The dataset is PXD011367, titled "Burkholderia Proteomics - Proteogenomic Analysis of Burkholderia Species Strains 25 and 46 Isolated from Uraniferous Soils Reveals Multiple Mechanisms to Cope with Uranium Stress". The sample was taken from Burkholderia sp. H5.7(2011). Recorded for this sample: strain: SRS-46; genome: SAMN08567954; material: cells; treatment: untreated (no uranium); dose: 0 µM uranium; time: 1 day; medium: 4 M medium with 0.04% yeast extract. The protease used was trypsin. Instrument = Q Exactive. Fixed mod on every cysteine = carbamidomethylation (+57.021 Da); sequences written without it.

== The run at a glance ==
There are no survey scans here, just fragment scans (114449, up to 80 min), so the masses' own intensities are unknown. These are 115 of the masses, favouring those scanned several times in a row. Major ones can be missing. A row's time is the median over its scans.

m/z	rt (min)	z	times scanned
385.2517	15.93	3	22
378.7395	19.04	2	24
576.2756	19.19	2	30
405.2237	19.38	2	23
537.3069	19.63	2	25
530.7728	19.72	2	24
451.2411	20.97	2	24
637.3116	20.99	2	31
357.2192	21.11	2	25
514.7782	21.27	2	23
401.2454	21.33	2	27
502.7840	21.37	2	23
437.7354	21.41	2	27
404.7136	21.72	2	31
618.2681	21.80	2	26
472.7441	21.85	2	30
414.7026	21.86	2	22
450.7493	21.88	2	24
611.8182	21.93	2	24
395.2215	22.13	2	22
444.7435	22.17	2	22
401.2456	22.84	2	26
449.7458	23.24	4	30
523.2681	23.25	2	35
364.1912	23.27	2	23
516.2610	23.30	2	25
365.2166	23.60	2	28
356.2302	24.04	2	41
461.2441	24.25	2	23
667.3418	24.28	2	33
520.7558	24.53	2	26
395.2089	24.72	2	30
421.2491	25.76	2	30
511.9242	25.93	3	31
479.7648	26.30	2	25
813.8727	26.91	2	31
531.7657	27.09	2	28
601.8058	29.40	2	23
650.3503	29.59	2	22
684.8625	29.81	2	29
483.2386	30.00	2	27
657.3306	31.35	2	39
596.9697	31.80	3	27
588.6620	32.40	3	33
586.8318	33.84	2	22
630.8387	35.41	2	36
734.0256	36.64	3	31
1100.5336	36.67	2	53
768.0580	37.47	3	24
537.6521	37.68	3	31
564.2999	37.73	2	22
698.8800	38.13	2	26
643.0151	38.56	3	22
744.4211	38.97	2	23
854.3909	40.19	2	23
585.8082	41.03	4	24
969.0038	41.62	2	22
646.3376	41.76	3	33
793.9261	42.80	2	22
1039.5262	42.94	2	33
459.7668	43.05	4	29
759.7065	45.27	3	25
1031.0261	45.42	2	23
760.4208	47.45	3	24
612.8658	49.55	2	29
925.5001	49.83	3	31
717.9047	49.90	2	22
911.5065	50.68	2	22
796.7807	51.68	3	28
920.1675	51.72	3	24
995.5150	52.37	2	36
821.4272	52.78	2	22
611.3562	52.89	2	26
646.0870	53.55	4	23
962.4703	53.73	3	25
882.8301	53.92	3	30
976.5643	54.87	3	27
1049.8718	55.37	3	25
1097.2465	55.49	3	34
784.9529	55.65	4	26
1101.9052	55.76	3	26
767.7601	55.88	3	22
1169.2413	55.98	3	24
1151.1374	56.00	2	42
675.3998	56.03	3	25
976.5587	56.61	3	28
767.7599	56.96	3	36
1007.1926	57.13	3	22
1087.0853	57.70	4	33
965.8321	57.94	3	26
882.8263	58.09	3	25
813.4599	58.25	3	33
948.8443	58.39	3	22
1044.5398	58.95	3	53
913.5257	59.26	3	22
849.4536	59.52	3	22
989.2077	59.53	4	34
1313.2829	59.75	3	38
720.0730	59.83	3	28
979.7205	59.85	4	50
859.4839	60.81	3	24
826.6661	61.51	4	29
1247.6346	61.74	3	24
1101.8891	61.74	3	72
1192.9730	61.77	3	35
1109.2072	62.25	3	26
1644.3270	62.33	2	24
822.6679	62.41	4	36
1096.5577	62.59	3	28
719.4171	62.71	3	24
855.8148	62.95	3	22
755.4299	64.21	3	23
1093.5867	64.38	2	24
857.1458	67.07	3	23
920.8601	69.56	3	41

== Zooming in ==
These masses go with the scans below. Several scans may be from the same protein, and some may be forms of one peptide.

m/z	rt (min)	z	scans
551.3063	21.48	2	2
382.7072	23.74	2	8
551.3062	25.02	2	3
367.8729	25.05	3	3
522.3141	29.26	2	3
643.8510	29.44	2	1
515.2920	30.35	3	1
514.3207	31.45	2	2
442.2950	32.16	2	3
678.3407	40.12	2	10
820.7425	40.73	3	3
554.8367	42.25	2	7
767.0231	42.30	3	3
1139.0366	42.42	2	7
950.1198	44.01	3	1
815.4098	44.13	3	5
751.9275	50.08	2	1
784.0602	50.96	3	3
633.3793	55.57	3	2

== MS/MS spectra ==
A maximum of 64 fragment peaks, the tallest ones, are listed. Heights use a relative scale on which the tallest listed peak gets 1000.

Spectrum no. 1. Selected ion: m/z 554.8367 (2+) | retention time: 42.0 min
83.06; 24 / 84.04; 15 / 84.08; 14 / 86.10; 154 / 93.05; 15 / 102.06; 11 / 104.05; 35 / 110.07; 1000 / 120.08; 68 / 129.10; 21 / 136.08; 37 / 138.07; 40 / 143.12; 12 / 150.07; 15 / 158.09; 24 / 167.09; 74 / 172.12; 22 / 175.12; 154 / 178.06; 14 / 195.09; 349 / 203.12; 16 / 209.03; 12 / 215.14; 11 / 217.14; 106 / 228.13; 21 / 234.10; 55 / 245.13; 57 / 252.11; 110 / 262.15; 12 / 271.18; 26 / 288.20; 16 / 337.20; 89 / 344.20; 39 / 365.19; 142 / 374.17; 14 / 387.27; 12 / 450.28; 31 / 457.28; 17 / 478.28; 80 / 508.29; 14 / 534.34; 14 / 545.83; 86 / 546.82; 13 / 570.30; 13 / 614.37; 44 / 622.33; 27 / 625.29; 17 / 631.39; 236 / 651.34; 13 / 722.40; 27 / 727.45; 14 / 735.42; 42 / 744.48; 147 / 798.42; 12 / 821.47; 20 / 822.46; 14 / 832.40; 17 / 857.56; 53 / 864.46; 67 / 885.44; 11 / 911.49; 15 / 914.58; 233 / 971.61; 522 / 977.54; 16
Proposed peptide: HGGILPFVLR
Estimated probability: 0.99
Other contenders: none in contention
Peak labels:
ion	m/z
immonium L/I	86.10
immonium H	110.07
immonium F	120.08
y1-NH3	158.09
a2	167.09
y1	175.12
b2	195.09
internal GGI	228.13
b3-H2O	234.10
internal PF	245.13
b3	252.11
y2-NH3	271.18
y2	288.20
a4	337.20
internal PFV	344.20
b4	365.19
y3	387.27
a5	450.28
internal LPFV	457.28
b5	478.28
y4	534.34
parent-H2O++	545.83
y5-NH3	614.37
y5	631.39
b7	722.40
y6-NH3	727.45
y6	744.48
b8	821.47
y7	857.56
y8	914.58
y9	971.61

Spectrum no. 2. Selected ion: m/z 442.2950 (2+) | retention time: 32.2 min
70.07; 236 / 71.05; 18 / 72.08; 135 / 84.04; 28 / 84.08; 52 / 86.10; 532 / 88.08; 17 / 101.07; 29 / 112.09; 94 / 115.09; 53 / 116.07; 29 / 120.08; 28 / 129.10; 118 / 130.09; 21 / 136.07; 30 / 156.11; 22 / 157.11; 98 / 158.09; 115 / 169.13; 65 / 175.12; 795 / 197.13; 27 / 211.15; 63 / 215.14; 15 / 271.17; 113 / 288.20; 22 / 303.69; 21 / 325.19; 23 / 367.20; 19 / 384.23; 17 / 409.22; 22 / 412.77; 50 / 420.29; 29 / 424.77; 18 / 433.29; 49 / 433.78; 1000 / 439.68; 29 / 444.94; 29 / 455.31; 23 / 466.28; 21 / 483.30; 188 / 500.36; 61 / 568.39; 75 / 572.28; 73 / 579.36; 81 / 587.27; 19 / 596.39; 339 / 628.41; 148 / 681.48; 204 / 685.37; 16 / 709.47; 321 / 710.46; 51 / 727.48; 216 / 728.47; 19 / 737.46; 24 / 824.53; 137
Proposed peptide: RVQVLLR
Estimated probability: 0.99
Other contenders: none in contention
Peak labels:
ion	m/z
immonium V	72.08
immonium Q-NH3	84.04
immonium L/I	86.10
immonium Q	101.07
immonium R-NH3	112.09
y1-H2O	157.11
y1-NH3	158.09
y1	175.12
y2-NH3	271.17
y2	288.20
b3-NH3	367.20
b3	384.23
parent-H2O++	433.29
parent-NH3++	433.78
b4-NH3	466.28
b4	483.30
y4	500.36
a5	568.39
b5-NH3	579.36
b5	596.39
y5	628.41
a6	681.48
b6	709.47
y6	727.48

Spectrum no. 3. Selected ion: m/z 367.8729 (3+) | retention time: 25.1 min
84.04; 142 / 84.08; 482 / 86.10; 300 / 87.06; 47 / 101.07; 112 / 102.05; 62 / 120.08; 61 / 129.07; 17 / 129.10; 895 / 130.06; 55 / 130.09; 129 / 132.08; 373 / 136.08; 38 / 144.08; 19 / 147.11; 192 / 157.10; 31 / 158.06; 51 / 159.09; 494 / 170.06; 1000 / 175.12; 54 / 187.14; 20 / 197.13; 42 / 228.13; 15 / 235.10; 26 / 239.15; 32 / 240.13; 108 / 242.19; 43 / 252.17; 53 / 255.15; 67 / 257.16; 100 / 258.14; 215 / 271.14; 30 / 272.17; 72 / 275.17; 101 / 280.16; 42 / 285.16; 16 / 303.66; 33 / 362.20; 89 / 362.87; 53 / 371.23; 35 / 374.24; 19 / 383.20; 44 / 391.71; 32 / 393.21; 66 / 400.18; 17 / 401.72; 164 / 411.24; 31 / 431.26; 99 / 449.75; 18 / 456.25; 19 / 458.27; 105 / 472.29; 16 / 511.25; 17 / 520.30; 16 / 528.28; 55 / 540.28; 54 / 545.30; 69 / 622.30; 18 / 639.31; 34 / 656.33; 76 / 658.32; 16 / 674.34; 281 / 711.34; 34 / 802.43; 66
Proposed peptide: WLKENGVQK
Estimated probability: 0.99
Other contenders: none in contention
Peak labels:
ion	m/z
immonium E-H2O	84.04
immonium K-NH3	84.08
immonium L/I	86.10
immonium N	87.06
immonium Q	101.07
immonium E	102.05
y1-H2O	129.10
y1-NH3	130.09
y1	147.11
immonium W	159.09
y2-H2O	257.16
y2-NH3	258.14
internal NGV	271.14
a2	272.17
y2	275.17
internal GVQ	285.16
parent-NH3+++	362.20
y3	374.24
y7-NH3++	393.21
internal ENGV	400.18
y7++	401.72
b3-NH3	411.24
y4	431.26
y8-NH3++	449.75
y8++	458.27
y5-NH3	528.28
b4-NH3	540.28
y5	545.30
y6-H2O	656.33
y6	674.34
b6-NH3	711.34
y7	802.43

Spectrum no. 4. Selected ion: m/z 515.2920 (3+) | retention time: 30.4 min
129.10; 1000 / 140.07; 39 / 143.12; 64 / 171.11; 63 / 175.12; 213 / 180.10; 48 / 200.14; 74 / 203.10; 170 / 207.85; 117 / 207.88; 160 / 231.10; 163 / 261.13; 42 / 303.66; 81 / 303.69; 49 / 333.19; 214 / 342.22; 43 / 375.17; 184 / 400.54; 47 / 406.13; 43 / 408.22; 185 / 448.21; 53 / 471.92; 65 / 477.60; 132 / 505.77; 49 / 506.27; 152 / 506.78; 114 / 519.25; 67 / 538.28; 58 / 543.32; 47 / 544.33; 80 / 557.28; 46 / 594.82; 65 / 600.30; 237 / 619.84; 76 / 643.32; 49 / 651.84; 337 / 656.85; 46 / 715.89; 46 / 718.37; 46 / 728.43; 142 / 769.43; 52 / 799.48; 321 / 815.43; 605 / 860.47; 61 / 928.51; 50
Proposed peptide: IKNLM(+15.99)IPAKADGTR
Estimated probability: 0.99
Other contenders: none in contention
Peak labels:
ion	m/z
y1	175.12
y3	333.19
internal NLM(+15.99)	375.17
y8++	408.22
y4	448.21
y5	519.25
y10++	538.28
y11++	594.82
y12-CH4SO++	619.84
y12-NH3++	643.32
y12++	651.84
y13++	715.89
y7	718.37
y8	815.43
y9	928.51

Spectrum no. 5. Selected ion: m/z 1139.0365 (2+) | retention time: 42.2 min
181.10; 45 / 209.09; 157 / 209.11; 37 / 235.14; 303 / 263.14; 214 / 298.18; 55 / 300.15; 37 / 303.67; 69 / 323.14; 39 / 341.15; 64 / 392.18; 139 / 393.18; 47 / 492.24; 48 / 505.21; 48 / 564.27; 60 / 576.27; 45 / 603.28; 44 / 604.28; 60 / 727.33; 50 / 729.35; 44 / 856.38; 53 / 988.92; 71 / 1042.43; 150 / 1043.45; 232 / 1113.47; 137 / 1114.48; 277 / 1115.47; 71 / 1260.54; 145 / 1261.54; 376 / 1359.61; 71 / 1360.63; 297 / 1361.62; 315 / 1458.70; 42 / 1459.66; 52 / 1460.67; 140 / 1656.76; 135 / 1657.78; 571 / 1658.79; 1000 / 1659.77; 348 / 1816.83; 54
Proposed peptide: YIDAGTPTVVFAGEEYGTGSSR
Estimated probability: 0.90
Other contenders: none in contention
Peak labels:
ion	m/z
b3	392.18
y6	564.27
b6-H2O	603.28
y7	727.33
y8	856.38
y10	1042.43
y11	1113.47
y12	1260.54
y13	1359.61
y14	1458.70
y16	1656.76

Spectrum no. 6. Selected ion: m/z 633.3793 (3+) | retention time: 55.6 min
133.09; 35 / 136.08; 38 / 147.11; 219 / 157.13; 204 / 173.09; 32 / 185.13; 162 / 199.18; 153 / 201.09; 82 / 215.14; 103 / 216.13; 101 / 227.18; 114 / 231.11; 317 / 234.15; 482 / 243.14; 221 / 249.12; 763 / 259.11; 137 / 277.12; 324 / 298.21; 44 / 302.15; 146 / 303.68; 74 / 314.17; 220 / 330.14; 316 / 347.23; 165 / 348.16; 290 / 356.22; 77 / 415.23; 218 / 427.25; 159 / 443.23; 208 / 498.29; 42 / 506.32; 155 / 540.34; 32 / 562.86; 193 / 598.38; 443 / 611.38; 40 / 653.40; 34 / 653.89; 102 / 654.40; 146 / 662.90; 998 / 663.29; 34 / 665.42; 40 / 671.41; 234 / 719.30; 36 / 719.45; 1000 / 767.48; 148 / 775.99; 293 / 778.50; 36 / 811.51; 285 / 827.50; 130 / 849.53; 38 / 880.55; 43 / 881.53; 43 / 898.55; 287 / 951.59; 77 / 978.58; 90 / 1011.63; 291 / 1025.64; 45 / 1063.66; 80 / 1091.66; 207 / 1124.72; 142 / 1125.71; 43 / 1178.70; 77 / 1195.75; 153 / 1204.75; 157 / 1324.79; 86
Proposed peptide: EFALLEALLARPGAVLSK
Estimated probability: 0.99
Other contenders: none in contention
Peak labels:
ion	m/z
y1	147.11
internal AL-CO	157.13
internal EA-CO	173.09
internal AL	185.13
internal LL-CO	199.18
internal EA	201.09
y4-NH3++	215.14
y2-H2O	216.13
internal LL	227.18
y2	234.15
internal LE	243.14
a2	249.12
b2-H2O	259.11
b2	277.12
internal ALL	298.21
internal LEA	314.17
b3-H2O	330.14
y3	347.23
b3	348.16
internal LLE	356.22
internal ALLE	427.25
b4-H2O	443.23
y10++	506.32
y11++	562.86
y12++	598.38
y7-H2O	653.40
y13-H2O++	653.89
y13-H2O++ 13C	654.40
y13++	662.90
y7	671.41
y14++	719.45
y15-NH3++	767.48
y15++	775.99
y16++	811.51
y9	898.55
y10	1011.63
y11	1124.72
y12	1195.75
y13	1324.79

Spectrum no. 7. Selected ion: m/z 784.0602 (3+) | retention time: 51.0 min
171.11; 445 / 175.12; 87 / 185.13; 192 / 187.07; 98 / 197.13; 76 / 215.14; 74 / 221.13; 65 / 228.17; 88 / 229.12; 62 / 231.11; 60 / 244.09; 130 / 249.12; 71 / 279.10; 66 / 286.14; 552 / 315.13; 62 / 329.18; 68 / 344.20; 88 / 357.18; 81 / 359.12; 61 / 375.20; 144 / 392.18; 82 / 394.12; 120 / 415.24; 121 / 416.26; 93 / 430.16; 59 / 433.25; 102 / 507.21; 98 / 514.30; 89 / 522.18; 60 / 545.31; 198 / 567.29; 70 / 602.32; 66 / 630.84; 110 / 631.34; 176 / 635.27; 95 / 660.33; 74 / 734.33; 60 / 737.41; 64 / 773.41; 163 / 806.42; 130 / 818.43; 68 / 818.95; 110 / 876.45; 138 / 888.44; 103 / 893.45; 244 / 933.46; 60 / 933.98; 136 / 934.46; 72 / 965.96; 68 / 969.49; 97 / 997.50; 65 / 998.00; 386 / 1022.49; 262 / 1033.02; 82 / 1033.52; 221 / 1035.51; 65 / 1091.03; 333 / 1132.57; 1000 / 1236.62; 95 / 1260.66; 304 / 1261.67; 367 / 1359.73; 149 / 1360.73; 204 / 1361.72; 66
Proposed peptide: GLDAGADDYLVKPFDLDELGAR
Estimated probability: 0.99
Other contenders: none in contention
Peak labels:
ion	m/z
b2	171.11
y1	175.12
internal DAG	244.09
b3	286.14
internal DAGA	315.13
a4	329.18
b4	357.18
internal GADD	359.12
internal DYL	392.18
internal DDY	394.12
y4	416.26
internal DDYL	507.21
y5	545.31
y11++	630.84
y6	660.33
y7	773.41
y14++	818.43
y8	888.44
y16++	933.46
y18++	997.50
y19++	1033.02
y9	1035.51
y10	1132.57
y11	1260.66
y11 13C	1261.67
y12	1359.73
y12 13C	1360.73
Probable second peptide in the scan: AIFTLESGFNIGNGK, 2+, precursor 784.41. Ions: b2 185.13, y4 375.20, b4 433.25, y8 806.42, y9 893.45, y10 1022.49, y12 1236.62

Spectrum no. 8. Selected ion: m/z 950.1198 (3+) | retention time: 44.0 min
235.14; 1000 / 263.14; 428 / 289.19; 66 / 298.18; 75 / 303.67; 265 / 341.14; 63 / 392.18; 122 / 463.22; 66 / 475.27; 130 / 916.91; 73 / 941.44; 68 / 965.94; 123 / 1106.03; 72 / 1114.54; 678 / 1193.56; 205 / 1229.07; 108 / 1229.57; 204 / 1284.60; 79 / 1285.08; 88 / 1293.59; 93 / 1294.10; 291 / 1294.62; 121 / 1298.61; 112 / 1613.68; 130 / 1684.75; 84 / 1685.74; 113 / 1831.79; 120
Against scan 5, this peptide measures about 571.28 Da heavier. Shared peaks include that scan's b3. Shifted by that mass: scan 5's y7 to 1298.61 (y12 here), y11 to 1684.75 (y16 here).
Proposed peptide: YIDAGTPTVVFAGEEYGTGSSRDWAAK
Estimated probability: 0.90
Other contenders: none in contention
Peak labels:
ion	m/z
y3	289.19
internal PTV	298.18
b3	392.18
b4	463.22
y4	475.27
y18++	965.94
y21-NH3++	1106.03
y21++	1114.54
y23++	1193.56
y24++	1229.07
y24++ 13C	1229.57
y12	1298.61
y16	1684.75

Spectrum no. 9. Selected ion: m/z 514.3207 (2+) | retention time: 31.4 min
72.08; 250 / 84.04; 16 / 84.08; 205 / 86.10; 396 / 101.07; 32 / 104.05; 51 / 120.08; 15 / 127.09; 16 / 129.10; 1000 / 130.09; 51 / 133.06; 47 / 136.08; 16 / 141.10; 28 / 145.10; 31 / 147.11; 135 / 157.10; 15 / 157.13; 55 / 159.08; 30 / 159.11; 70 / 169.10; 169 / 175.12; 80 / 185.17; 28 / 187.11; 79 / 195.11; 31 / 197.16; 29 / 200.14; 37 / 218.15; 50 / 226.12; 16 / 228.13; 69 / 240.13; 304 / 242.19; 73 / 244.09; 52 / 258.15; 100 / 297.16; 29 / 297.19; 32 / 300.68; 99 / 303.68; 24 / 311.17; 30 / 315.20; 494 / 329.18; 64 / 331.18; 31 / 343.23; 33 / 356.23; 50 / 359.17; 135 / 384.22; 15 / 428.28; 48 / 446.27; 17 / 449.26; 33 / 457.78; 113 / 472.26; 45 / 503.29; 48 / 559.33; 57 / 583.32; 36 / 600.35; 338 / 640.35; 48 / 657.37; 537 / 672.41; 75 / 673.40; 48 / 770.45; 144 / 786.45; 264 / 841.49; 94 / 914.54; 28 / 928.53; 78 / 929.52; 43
Proposed peptide: IKNLMIPAK
Estimated probability: 0.99
Other contenders: none in contention
Peak labels:
ion	m/z
immonium K-NH3	84.08
immonium L/I	86.10
immonium M	104.05
y1-H2O	129.10
y1-NH3	130.09
y1	147.11
y2-H2O	200.14
y2	218.15
b2	242.19
y3-H2O	297.19
b5++	300.68
y3	315.20
b3	356.23
internal NLM	359.17
y4	428.28
y8-NH3++	449.26
y8++	457.78
internal NLMI	472.26
y5	559.33
b5-NH3	583.32
b5	600.35
y6	672.41
y7	786.45
y8	914.54
Probable second peptide in the scan: VSALGPGGLTR, 2+, precursor 514.30. Ions: y1 175.12, b2 187.11, b3 258.15, y4 446.27, y5 503.29, y7 657.37, y8 770.45, y9 841.49

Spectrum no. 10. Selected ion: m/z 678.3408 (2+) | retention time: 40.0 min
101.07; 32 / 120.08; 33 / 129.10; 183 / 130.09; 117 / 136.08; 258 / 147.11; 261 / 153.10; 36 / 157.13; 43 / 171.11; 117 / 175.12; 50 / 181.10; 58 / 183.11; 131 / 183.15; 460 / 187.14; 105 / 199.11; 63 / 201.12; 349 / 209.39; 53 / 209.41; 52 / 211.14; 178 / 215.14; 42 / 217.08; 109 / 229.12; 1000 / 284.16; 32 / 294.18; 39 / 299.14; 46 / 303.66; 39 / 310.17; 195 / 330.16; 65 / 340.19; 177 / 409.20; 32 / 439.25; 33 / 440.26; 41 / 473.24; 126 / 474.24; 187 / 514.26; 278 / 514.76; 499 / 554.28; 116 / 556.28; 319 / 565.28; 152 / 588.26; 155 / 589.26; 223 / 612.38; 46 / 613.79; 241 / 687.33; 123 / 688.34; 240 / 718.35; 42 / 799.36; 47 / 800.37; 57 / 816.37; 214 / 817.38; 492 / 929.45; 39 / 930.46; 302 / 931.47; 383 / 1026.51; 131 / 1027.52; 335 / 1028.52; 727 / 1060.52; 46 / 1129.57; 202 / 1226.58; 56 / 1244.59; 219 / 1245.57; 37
Proposed peptide: IDTPIEVDYYK
Estimated probability: 0.99
Other contenders: none in contention
Peak labels:
ion	m/z
y1-H2O	129.10
y1-NH3	130.09
immonium Y	136.08
y1	147.11
a2	201.12
b2	229.12
y2	310.17
b3	330.16
internal PIE	340.19
b4-H2O	409.20
internal PIEV	439.25
y3	473.24
internal PIEVD	554.28
y4	588.26
y5	687.33
y6	816.37
y7	929.45
y8	1026.51

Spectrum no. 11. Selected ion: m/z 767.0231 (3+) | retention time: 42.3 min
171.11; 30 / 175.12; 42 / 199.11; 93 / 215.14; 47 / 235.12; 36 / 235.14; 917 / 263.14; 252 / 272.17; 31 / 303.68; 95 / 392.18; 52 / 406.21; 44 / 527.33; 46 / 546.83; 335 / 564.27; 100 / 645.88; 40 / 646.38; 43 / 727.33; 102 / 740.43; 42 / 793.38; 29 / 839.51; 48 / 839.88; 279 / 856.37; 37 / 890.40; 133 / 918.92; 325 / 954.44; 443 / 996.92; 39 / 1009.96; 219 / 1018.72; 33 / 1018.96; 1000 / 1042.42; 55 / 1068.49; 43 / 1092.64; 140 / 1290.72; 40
Proposed peptide: YIDAGTPTVVFAGEEYGTGSSR with a sodium ion in place of a proton (+21.982 Da) (unlocalised)
Estimated probability: 0.40
Other contenders: something else [0.60]
Peak labels:
ion	m/z
y1	175.12
b3	392.18
y4	406.21
y6	564.27
y7	727.33
y16++	839.88
y8	856.37
y17++	890.40
y18++	918.92
y19++	954.44
y21++	1068.49

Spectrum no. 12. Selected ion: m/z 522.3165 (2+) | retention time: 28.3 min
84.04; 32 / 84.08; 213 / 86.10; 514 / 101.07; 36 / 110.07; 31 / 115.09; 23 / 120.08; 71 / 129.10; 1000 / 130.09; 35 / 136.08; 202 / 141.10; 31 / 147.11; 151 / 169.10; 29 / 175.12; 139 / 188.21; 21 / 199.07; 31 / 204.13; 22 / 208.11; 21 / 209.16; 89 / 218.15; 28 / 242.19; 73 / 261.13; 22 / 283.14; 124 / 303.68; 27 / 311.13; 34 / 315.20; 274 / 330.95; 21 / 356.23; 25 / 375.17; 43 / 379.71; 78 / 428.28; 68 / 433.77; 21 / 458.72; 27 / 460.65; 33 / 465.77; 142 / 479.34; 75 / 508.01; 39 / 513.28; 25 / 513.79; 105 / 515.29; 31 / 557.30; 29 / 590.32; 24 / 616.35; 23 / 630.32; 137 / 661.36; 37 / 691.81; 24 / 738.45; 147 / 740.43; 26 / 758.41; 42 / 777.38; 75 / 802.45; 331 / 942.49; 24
Compared with scan 9, this peptide measures about 15.99 Da heavier. The peaks in common include scan 9's b2, b3, y1, y2, y3 and y4. Moved by the same mass, divided by the ion's charge: scan 9's b5 to 616.35, y7 to 802.45, y8++ to 465.77.
Proposed peptide: IKNLM(+15.99)IPAK
Estimated probability: 0.99
Other contenders: none in contention
Peak labels:
ion	m/z
immonium K-NH3	84.08
immonium L/I	86.10
y1-H2O	129.10
y1-NH3	130.09
y1	147.11
y2	218.15
b2	242.19
y3	315.20
b3	356.23
internal NLM(+15.99)	375.17
y4	428.28
y8-CH4SO++	433.77
y8++	465.77
b5	616.35
y7-CH4SO	738.45
y7	802.45

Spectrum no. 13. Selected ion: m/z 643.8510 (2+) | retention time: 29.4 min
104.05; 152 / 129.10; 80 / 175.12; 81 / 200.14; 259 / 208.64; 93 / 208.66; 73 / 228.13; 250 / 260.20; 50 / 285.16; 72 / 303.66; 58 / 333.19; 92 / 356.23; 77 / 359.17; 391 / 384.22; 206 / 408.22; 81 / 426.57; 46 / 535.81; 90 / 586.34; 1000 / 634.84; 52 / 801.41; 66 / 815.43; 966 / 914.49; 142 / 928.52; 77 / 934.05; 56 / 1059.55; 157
Compared with scan 4, this peptide measures about 257.17 Da lighter. The peaks in common include scan 4's y1, y3, y8, y8++ and y9.
Proposed peptide: NLMIPAKADGTR
Estimated probability: 0.90
Other contenders: none in contention
Peak labels:
ion	m/z
immonium M	104.05
y1	175.12
a2	200.14
b2	228.13
y3	333.19
b3	359.17
y8++	408.22
parent-H2O++	634.84
y8	815.43
y9	928.52
y10	1059.55

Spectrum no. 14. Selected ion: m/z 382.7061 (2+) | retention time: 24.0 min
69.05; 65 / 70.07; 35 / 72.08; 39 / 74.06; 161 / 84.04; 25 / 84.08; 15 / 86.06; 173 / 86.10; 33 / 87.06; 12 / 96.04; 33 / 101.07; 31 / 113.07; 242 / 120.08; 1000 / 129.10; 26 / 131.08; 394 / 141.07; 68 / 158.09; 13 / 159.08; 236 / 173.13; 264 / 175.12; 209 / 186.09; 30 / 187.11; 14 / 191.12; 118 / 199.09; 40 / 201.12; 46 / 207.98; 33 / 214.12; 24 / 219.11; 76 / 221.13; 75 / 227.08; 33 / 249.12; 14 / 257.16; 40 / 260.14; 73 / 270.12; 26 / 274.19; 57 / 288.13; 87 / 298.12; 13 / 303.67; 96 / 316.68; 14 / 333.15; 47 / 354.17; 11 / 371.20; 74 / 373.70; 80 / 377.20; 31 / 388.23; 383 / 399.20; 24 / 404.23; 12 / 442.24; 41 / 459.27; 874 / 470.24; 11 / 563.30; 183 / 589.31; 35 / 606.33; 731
Proposed peptide: GTFANVR
Estimated probability: 0.99
Other contenders: none in contention
Peak labels:
ion	m/z
immonium V	72.08
immonium T	74.06
immonium N	87.06
immonium F	120.08
a2	131.08
b2-H2O	141.07
y1-NH3	158.09
b2	159.08
y1	175.12
internal AN	186.09
internal FA-CO	191.12
internal NV	214.12
internal FA	219.11
internal TF-CO	221.13
internal TF	249.12
y2-NH3	257.16
y2	274.19
b3-H2O	288.13
y5++	303.67
internal FAN	333.15
y3-NH3	371.20
parent-H2O++	373.70
y3	388.23
y4-NH3	442.24
y4	459.27
y5-NH3	589.31
y5	606.33

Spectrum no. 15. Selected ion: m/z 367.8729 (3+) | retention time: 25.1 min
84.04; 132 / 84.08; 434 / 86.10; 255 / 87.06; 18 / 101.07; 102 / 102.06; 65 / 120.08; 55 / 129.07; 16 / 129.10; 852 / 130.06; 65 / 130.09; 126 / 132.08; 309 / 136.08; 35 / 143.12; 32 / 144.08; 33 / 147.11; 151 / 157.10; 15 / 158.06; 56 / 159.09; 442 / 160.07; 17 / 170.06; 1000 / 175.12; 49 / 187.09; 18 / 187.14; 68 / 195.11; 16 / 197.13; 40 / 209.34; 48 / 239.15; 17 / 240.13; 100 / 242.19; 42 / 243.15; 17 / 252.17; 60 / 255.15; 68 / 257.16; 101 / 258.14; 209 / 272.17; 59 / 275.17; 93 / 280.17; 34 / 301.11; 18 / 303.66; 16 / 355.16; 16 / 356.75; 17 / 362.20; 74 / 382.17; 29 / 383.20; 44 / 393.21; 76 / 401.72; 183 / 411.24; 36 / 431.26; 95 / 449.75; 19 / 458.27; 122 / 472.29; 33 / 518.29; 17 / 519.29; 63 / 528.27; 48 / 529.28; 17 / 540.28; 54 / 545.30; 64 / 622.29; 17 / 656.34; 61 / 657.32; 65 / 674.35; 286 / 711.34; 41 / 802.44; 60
The same precursor as scan 3 and at about the same time. The peaks in common include that scan's y1, y2, y4, y5, y6, y7, y7++ and y8++.
Proposed peptide: WLKENGVQK
Estimated probability: 0.99
Other contenders: none in contention
Peak labels:
ion	m/z
immonium E-H2O	84.04
immonium K-NH3	84.08
immonium L/I	86.10
immonium N	87.06
immonium Q	101.07
immonium E	102.06
y1-H2O	129.10
y1-NH3	130.09
y1	147.11
immonium W	159.09
y2-H2O	257.16
y2-NH3	258.14
a2	272.17
y2	275.17
internal ENG	301.11
parent-NH3+++	362.20
y7-NH3++	393.21
y7++	401.72
b3-NH3	411.24
y4	431.26
y8-NH3++	449.75
y8++	458.27
y5-NH3	528.27
b4-NH3	540.28
y5	545.30
y6-H2O	656.34
y6-NH3	657.32
y6	674.35
b6-NH3	711.34
y7	802.44

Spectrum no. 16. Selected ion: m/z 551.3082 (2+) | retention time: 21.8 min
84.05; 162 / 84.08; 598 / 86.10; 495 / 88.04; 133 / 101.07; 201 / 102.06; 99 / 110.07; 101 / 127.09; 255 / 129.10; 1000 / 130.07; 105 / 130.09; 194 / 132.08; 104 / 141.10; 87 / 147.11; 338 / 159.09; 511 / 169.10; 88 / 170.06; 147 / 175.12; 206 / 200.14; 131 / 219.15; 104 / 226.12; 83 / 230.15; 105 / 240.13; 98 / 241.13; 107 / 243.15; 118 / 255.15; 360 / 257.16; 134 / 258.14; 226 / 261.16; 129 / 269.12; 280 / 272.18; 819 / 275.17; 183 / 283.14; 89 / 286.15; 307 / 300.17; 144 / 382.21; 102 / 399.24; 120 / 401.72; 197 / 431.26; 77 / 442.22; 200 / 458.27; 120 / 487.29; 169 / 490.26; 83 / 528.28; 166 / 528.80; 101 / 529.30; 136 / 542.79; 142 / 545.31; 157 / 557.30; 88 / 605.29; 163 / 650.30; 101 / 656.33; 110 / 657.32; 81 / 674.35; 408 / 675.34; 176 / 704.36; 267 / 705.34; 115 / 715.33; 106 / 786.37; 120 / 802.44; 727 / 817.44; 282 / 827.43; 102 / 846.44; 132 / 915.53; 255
Same neutral mass as scan 3, in a different charge state, but 3 min earlier. The peaks in common include scan 3's y1, y2, y4, y6, y7, y7++ and y8++.
Proposed peptide: WLKENGVQK
Estimated probability: 0.99
Other contenders: none in contention
Peak labels:
ion	m/z
immonium E-H2O	84.05
immonium K-NH3	84.08
immonium L/I	86.10
immonium Q	101.07
immonium E	102.06
y1-H2O	129.10
y1-NH3	130.09
y1	147.11
immonium W	159.09
y2-H2O	257.16
y2-NH3	258.14
a2	272.18
y2	275.17
b2	300.17
y7++	401.72
y4	431.26
y8++	458.27
y5-NH3	528.28
parent-NH3++	542.79
y6-NH3	657.32
y6	674.35
y7	802.44
y8	915.53

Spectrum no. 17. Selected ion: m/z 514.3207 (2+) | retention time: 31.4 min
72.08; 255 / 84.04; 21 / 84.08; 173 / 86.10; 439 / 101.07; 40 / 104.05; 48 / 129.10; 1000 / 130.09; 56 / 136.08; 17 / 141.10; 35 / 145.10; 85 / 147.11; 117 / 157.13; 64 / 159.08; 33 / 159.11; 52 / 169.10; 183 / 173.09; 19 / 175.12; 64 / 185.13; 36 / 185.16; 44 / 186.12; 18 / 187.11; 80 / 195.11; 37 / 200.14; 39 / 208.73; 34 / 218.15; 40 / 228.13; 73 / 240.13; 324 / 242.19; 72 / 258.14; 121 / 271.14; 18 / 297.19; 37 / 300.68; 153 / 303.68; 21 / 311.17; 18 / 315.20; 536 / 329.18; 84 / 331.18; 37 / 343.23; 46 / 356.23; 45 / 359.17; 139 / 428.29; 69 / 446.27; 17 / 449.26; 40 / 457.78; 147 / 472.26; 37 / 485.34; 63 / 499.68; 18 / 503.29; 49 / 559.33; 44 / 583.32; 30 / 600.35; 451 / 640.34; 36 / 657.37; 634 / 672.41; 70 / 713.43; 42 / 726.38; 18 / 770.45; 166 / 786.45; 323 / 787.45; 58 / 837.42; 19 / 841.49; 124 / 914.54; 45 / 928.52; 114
Same precursor as scan 9 and at about the same time. The peaks in common include that scan's y2, y3, y4, y5, y6, y7, y8 and y8++.
Proposed peptide: IKNLMIPAK
Estimated probability: 0.99
Other contenders: none in contention
Peak labels:
ion	m/z
immonium K-NH3	84.08
immonium L/I	86.10
immonium M	104.05
y1-H2O	129.10
y1-NH3	130.09
y1	147.11
y2-H2O	200.14
y2	218.15
b2	242.19
y3-H2O	297.19
b5++	300.68
y3	315.20
b3	356.23
internal NLM	359.17
y4	428.29
y8-NH3++	449.26
y8++	457.78
internal NLMI	472.26
y5	559.33
b5-NH3	583.32
b5	600.35
y6	672.41
b6	713.43
y7	786.45
y8	914.54
Probable second peptide in the scan: VSALGPGGLTR, 2+, precursor 514.30. Ions: y1 175.12, b2 187.11, b3 258.14, y4 446.27, y5 503.29, y7 657.37, y8 770.45, y9 841.49, y10 928.52

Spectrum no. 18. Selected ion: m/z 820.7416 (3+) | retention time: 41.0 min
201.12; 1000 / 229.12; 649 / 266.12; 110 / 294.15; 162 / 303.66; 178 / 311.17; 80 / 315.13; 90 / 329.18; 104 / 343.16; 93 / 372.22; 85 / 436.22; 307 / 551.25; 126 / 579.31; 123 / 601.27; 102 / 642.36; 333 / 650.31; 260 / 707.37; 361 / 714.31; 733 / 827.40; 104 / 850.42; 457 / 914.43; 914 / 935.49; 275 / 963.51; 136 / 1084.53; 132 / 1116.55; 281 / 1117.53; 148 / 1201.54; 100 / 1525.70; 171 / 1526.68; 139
Proposed peptide: VEGGLTIHQPSGEQLSIYDAAM(+15.99)K
Estimated probability: 0.90
Other contenders: none in contention
Peak labels:
ion	m/z
a2	201.12
b2	229.12
internal HQ	266.12
y2	294.15
internal QLS-H2O	311.17
internal GEQ	315.13
internal QLS	329.18
b4	343.16
y4-CH4SO	372.22
y4	436.22
y5	551.25
y6-CH4SO	650.31
y6	714.31
y7	827.40
y8	914.43
b9	935.49
y9-CH4SO	963.51
y21++	1116.55
y14	1525.70

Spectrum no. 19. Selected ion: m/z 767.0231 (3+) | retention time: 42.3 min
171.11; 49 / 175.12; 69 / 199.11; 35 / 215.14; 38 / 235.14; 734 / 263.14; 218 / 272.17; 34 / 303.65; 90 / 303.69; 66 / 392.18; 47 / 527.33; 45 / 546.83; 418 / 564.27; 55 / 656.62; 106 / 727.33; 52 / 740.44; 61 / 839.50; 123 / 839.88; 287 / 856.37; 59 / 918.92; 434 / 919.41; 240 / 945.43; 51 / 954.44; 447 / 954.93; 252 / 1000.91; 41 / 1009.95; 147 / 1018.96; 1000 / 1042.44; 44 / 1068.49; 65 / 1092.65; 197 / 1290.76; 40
Proposed peptide: YIDAGTPTVVFAGEEYGTGSSR + a sodium ion in place of a proton (+21.982 Da) (site open)
Estimated probability: 0.40
Other contenders: something else [0.60]
Peak labels:
ion	m/z
y1	175.12
b3	392.18
y6	564.27
y7	727.33
y16++	839.88
y8	856.37
y18++	918.92
y19-H2O++	945.43
y19++	954.44
y21++	1068.49

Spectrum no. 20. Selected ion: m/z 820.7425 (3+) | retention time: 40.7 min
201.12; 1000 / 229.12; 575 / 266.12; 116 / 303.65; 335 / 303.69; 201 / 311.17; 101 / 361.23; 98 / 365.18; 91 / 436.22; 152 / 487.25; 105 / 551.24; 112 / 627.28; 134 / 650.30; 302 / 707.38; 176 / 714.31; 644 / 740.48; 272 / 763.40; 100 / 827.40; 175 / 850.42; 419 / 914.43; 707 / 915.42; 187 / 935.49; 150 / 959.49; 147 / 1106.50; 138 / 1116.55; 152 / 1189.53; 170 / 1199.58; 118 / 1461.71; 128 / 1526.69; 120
Same precursor as scan 18 and at about the same time. Recurring here: that scan's b2, b9, y4, y5, y6, y7, y8 and y21++.
Proposed peptide: VEGGLTIHQPSGEQLSIYDAAM(+15.99)K
Estimated probability: 0.90
Other contenders: none in contention
Peak labels:
ion	m/z
a2	201.12
b2	229.12
internal HQ	266.12
y3	365.18
y4	436.22
y5-CH4SO	487.25
y5	551.24
y6	714.31
y7	827.40
y8-CH4SO	850.42
y8	914.43
b9	935.49
y21++	1116.55
y14-CH4SO	1461.71

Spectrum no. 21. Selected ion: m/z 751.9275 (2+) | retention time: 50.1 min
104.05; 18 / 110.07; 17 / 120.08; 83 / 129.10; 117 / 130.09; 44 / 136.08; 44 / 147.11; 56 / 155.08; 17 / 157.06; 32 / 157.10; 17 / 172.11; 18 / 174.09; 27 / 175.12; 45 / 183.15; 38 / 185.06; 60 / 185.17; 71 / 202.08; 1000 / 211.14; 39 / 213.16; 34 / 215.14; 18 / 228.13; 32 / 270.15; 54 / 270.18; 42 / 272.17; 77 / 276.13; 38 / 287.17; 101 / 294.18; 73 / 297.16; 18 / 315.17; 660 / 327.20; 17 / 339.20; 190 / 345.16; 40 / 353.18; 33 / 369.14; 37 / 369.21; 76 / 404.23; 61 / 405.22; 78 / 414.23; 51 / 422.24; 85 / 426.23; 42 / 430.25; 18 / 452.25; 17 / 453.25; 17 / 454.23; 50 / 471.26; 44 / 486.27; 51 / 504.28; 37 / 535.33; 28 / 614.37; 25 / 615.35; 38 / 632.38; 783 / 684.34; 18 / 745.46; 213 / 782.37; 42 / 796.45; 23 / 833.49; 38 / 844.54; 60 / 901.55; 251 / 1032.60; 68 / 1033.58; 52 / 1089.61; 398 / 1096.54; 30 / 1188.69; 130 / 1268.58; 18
Proposed peptide: SNLVGMGVLPLQFK
Estimated probability: 0.99
Other contenders: none in contention
Peak labels:
ion	m/z
immonium M	104.05
immonium F	120.08
y1-H2O	129.10
y1-NH3	130.09
y1	147.11
internal VG	157.10
a2	174.09
internal LP-CO	183.15
b2-NH3	185.06
internal LV-CO	185.17
b2	202.08
internal LP	211.14
internal LV	213.16
internal NL	228.13
internal LVG	270.18
internal QF	276.13
a3	287.17
y2	294.18
b3-H2O	297.16
b3	315.17
internal NLV	327.20
internal PLQ	339.20
internal VGMG	345.16
y3-H2O	404.23
y3-NH3	405.22
b4	414.23
y3	422.24
b5-H2O	453.25
b5-NH3	454.23
b5	471.26
internal PLQF	486.27
y4	535.33
y5-NH3	615.35
y5	632.38
y6	745.46
y7	844.54
y8	901.55
y9	1032.60
y10	1089.61
y11	1188.69

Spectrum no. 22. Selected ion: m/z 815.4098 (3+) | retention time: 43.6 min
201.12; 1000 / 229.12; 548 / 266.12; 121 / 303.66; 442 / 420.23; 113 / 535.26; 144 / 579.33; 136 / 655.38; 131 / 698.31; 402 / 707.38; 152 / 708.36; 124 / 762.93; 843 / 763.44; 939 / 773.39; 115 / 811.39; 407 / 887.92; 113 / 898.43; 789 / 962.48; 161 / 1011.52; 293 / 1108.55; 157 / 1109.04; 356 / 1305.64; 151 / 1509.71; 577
Against scan 18, this peptide measures about 16.00 Da lighter. Recurring here: scan 18's b2. Shifted by that mass: scan 18's y4 to 420.23, y5 to 535.26, y6 to 698.31, y7 to 811.39, y8 to 898.43.
Proposed peptide: VEGGLTIHQPSGEQLSIYDAAMK
Estimated probability: 0.90
Other contenders: none in contention
Peak labels:
ion	m/z
a2	201.12
b2	229.12
internal HQ	266.12
y4	420.23
y5	535.26
y6	698.31
y7	811.39
y16++	887.92
y8	898.43
y9	1011.52
y21++	1108.55
b13	1305.64
y14	1509.71

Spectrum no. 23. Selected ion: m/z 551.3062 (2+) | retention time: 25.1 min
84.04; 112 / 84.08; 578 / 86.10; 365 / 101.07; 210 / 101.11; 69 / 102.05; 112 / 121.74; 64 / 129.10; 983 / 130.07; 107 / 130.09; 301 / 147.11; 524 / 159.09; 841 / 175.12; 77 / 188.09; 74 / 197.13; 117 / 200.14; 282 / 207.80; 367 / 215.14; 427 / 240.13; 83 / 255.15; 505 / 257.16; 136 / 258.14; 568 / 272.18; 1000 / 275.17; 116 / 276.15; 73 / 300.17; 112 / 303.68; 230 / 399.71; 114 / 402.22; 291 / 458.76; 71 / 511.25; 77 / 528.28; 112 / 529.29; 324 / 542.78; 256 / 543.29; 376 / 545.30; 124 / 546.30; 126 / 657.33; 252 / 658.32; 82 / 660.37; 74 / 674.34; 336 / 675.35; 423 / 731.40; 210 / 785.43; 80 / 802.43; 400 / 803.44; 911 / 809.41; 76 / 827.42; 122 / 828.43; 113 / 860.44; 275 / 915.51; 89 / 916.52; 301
Same neutral mass as scan 3, at another charge and at about the same time. The peaks in common include scan 3's y1, y2, y5, y6 and y7.
Proposed peptide: WLKENGVQK
Estimated probability: 0.99
Other contenders: none in contention
Peak labels:
ion	m/z
immonium E-H2O	84.04
immonium K-NH3	84.08
immonium L/I	86.10
immonium Q	101.07
immonium K	101.11
immonium E	102.05
y1-H2O	129.10
y1-NH3	130.09
y1	147.11
immonium W	159.09
y2-H2O	257.16
y2-NH3	258.14
a2	272.18
y2	275.17
b2	300.17
y5-NH3	528.28
parent-NH3++	542.78
y5	545.30
y6	674.34
y7	802.43
b7	827.42
y8	915.51

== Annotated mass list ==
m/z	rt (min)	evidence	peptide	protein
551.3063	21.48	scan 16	WLKENGVQK	acnA
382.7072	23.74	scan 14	GTFANVR	acnA
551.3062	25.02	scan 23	WLKENGVQK	acnA
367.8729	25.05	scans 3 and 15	WLKENGVQK	acnA
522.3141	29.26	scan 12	IKNLM(+15.99)IPAK	acnA
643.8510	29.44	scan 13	NLMIPAKADGTR	acnA
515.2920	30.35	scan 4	IKNLM(+15.99)IPAKADGTR	acnA
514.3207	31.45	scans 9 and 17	IKNLMIPAK	acnA
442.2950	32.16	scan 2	RVQVLLR	acnA
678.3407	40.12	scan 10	IDTPIEVDYYK	acnA
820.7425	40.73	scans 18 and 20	VEGGLTIHQPSGEQLSIYDAAM(+15.99)K	acnA
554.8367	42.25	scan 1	HGGILPFVLR	acnA
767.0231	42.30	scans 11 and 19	YIDAGTPTVVFAGEEYGTGSSR, carrying a sodium ion in place of a proton (+21.982 Da) at an undetermined site (only a guess)	acnA, if the peptide is right
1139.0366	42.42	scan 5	YIDAGTPTVVFAGEEYGTGSSR	acnA
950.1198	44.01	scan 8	YIDAGTPTVVFAGEEYGTGSSRDWAAK	acnA
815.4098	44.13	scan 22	VEGGLTIHQPSGEQLSIYDAAMK	acnA
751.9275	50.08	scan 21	SNLVGMGVLPLQFK	acnA
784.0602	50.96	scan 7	GLDAGADDYLVKPFDLDELGAR	DNA-binding response regulator (A0AAE8NCU6)
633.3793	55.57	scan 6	EFALLEALLARPGAVLSK	DNA-binding response regulator (A0AAE8NCU6)

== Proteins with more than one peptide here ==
- Scans 1, 2, 3, 4, 5, 8, 9, 10, 12, 13, 14, 15, 16, 17, 18, 20, 21, 22 and 23: 12 peptides of Aconitate hydratase (acnA, A0A117XV76, Burkholderia ubonensis). These scans cover residues 698-706, 725-795, 816-829 and 873-900 of its 905 residues. Scans 11 and 19 may belong here too.
- Scans 6 and 7: 2 peptides of DNA-binding response regulator (basR_4, A0AAE8NCU6, Burkholderia cepacia). These scans cover residues 90-111 and 154-171 of its 220 residues.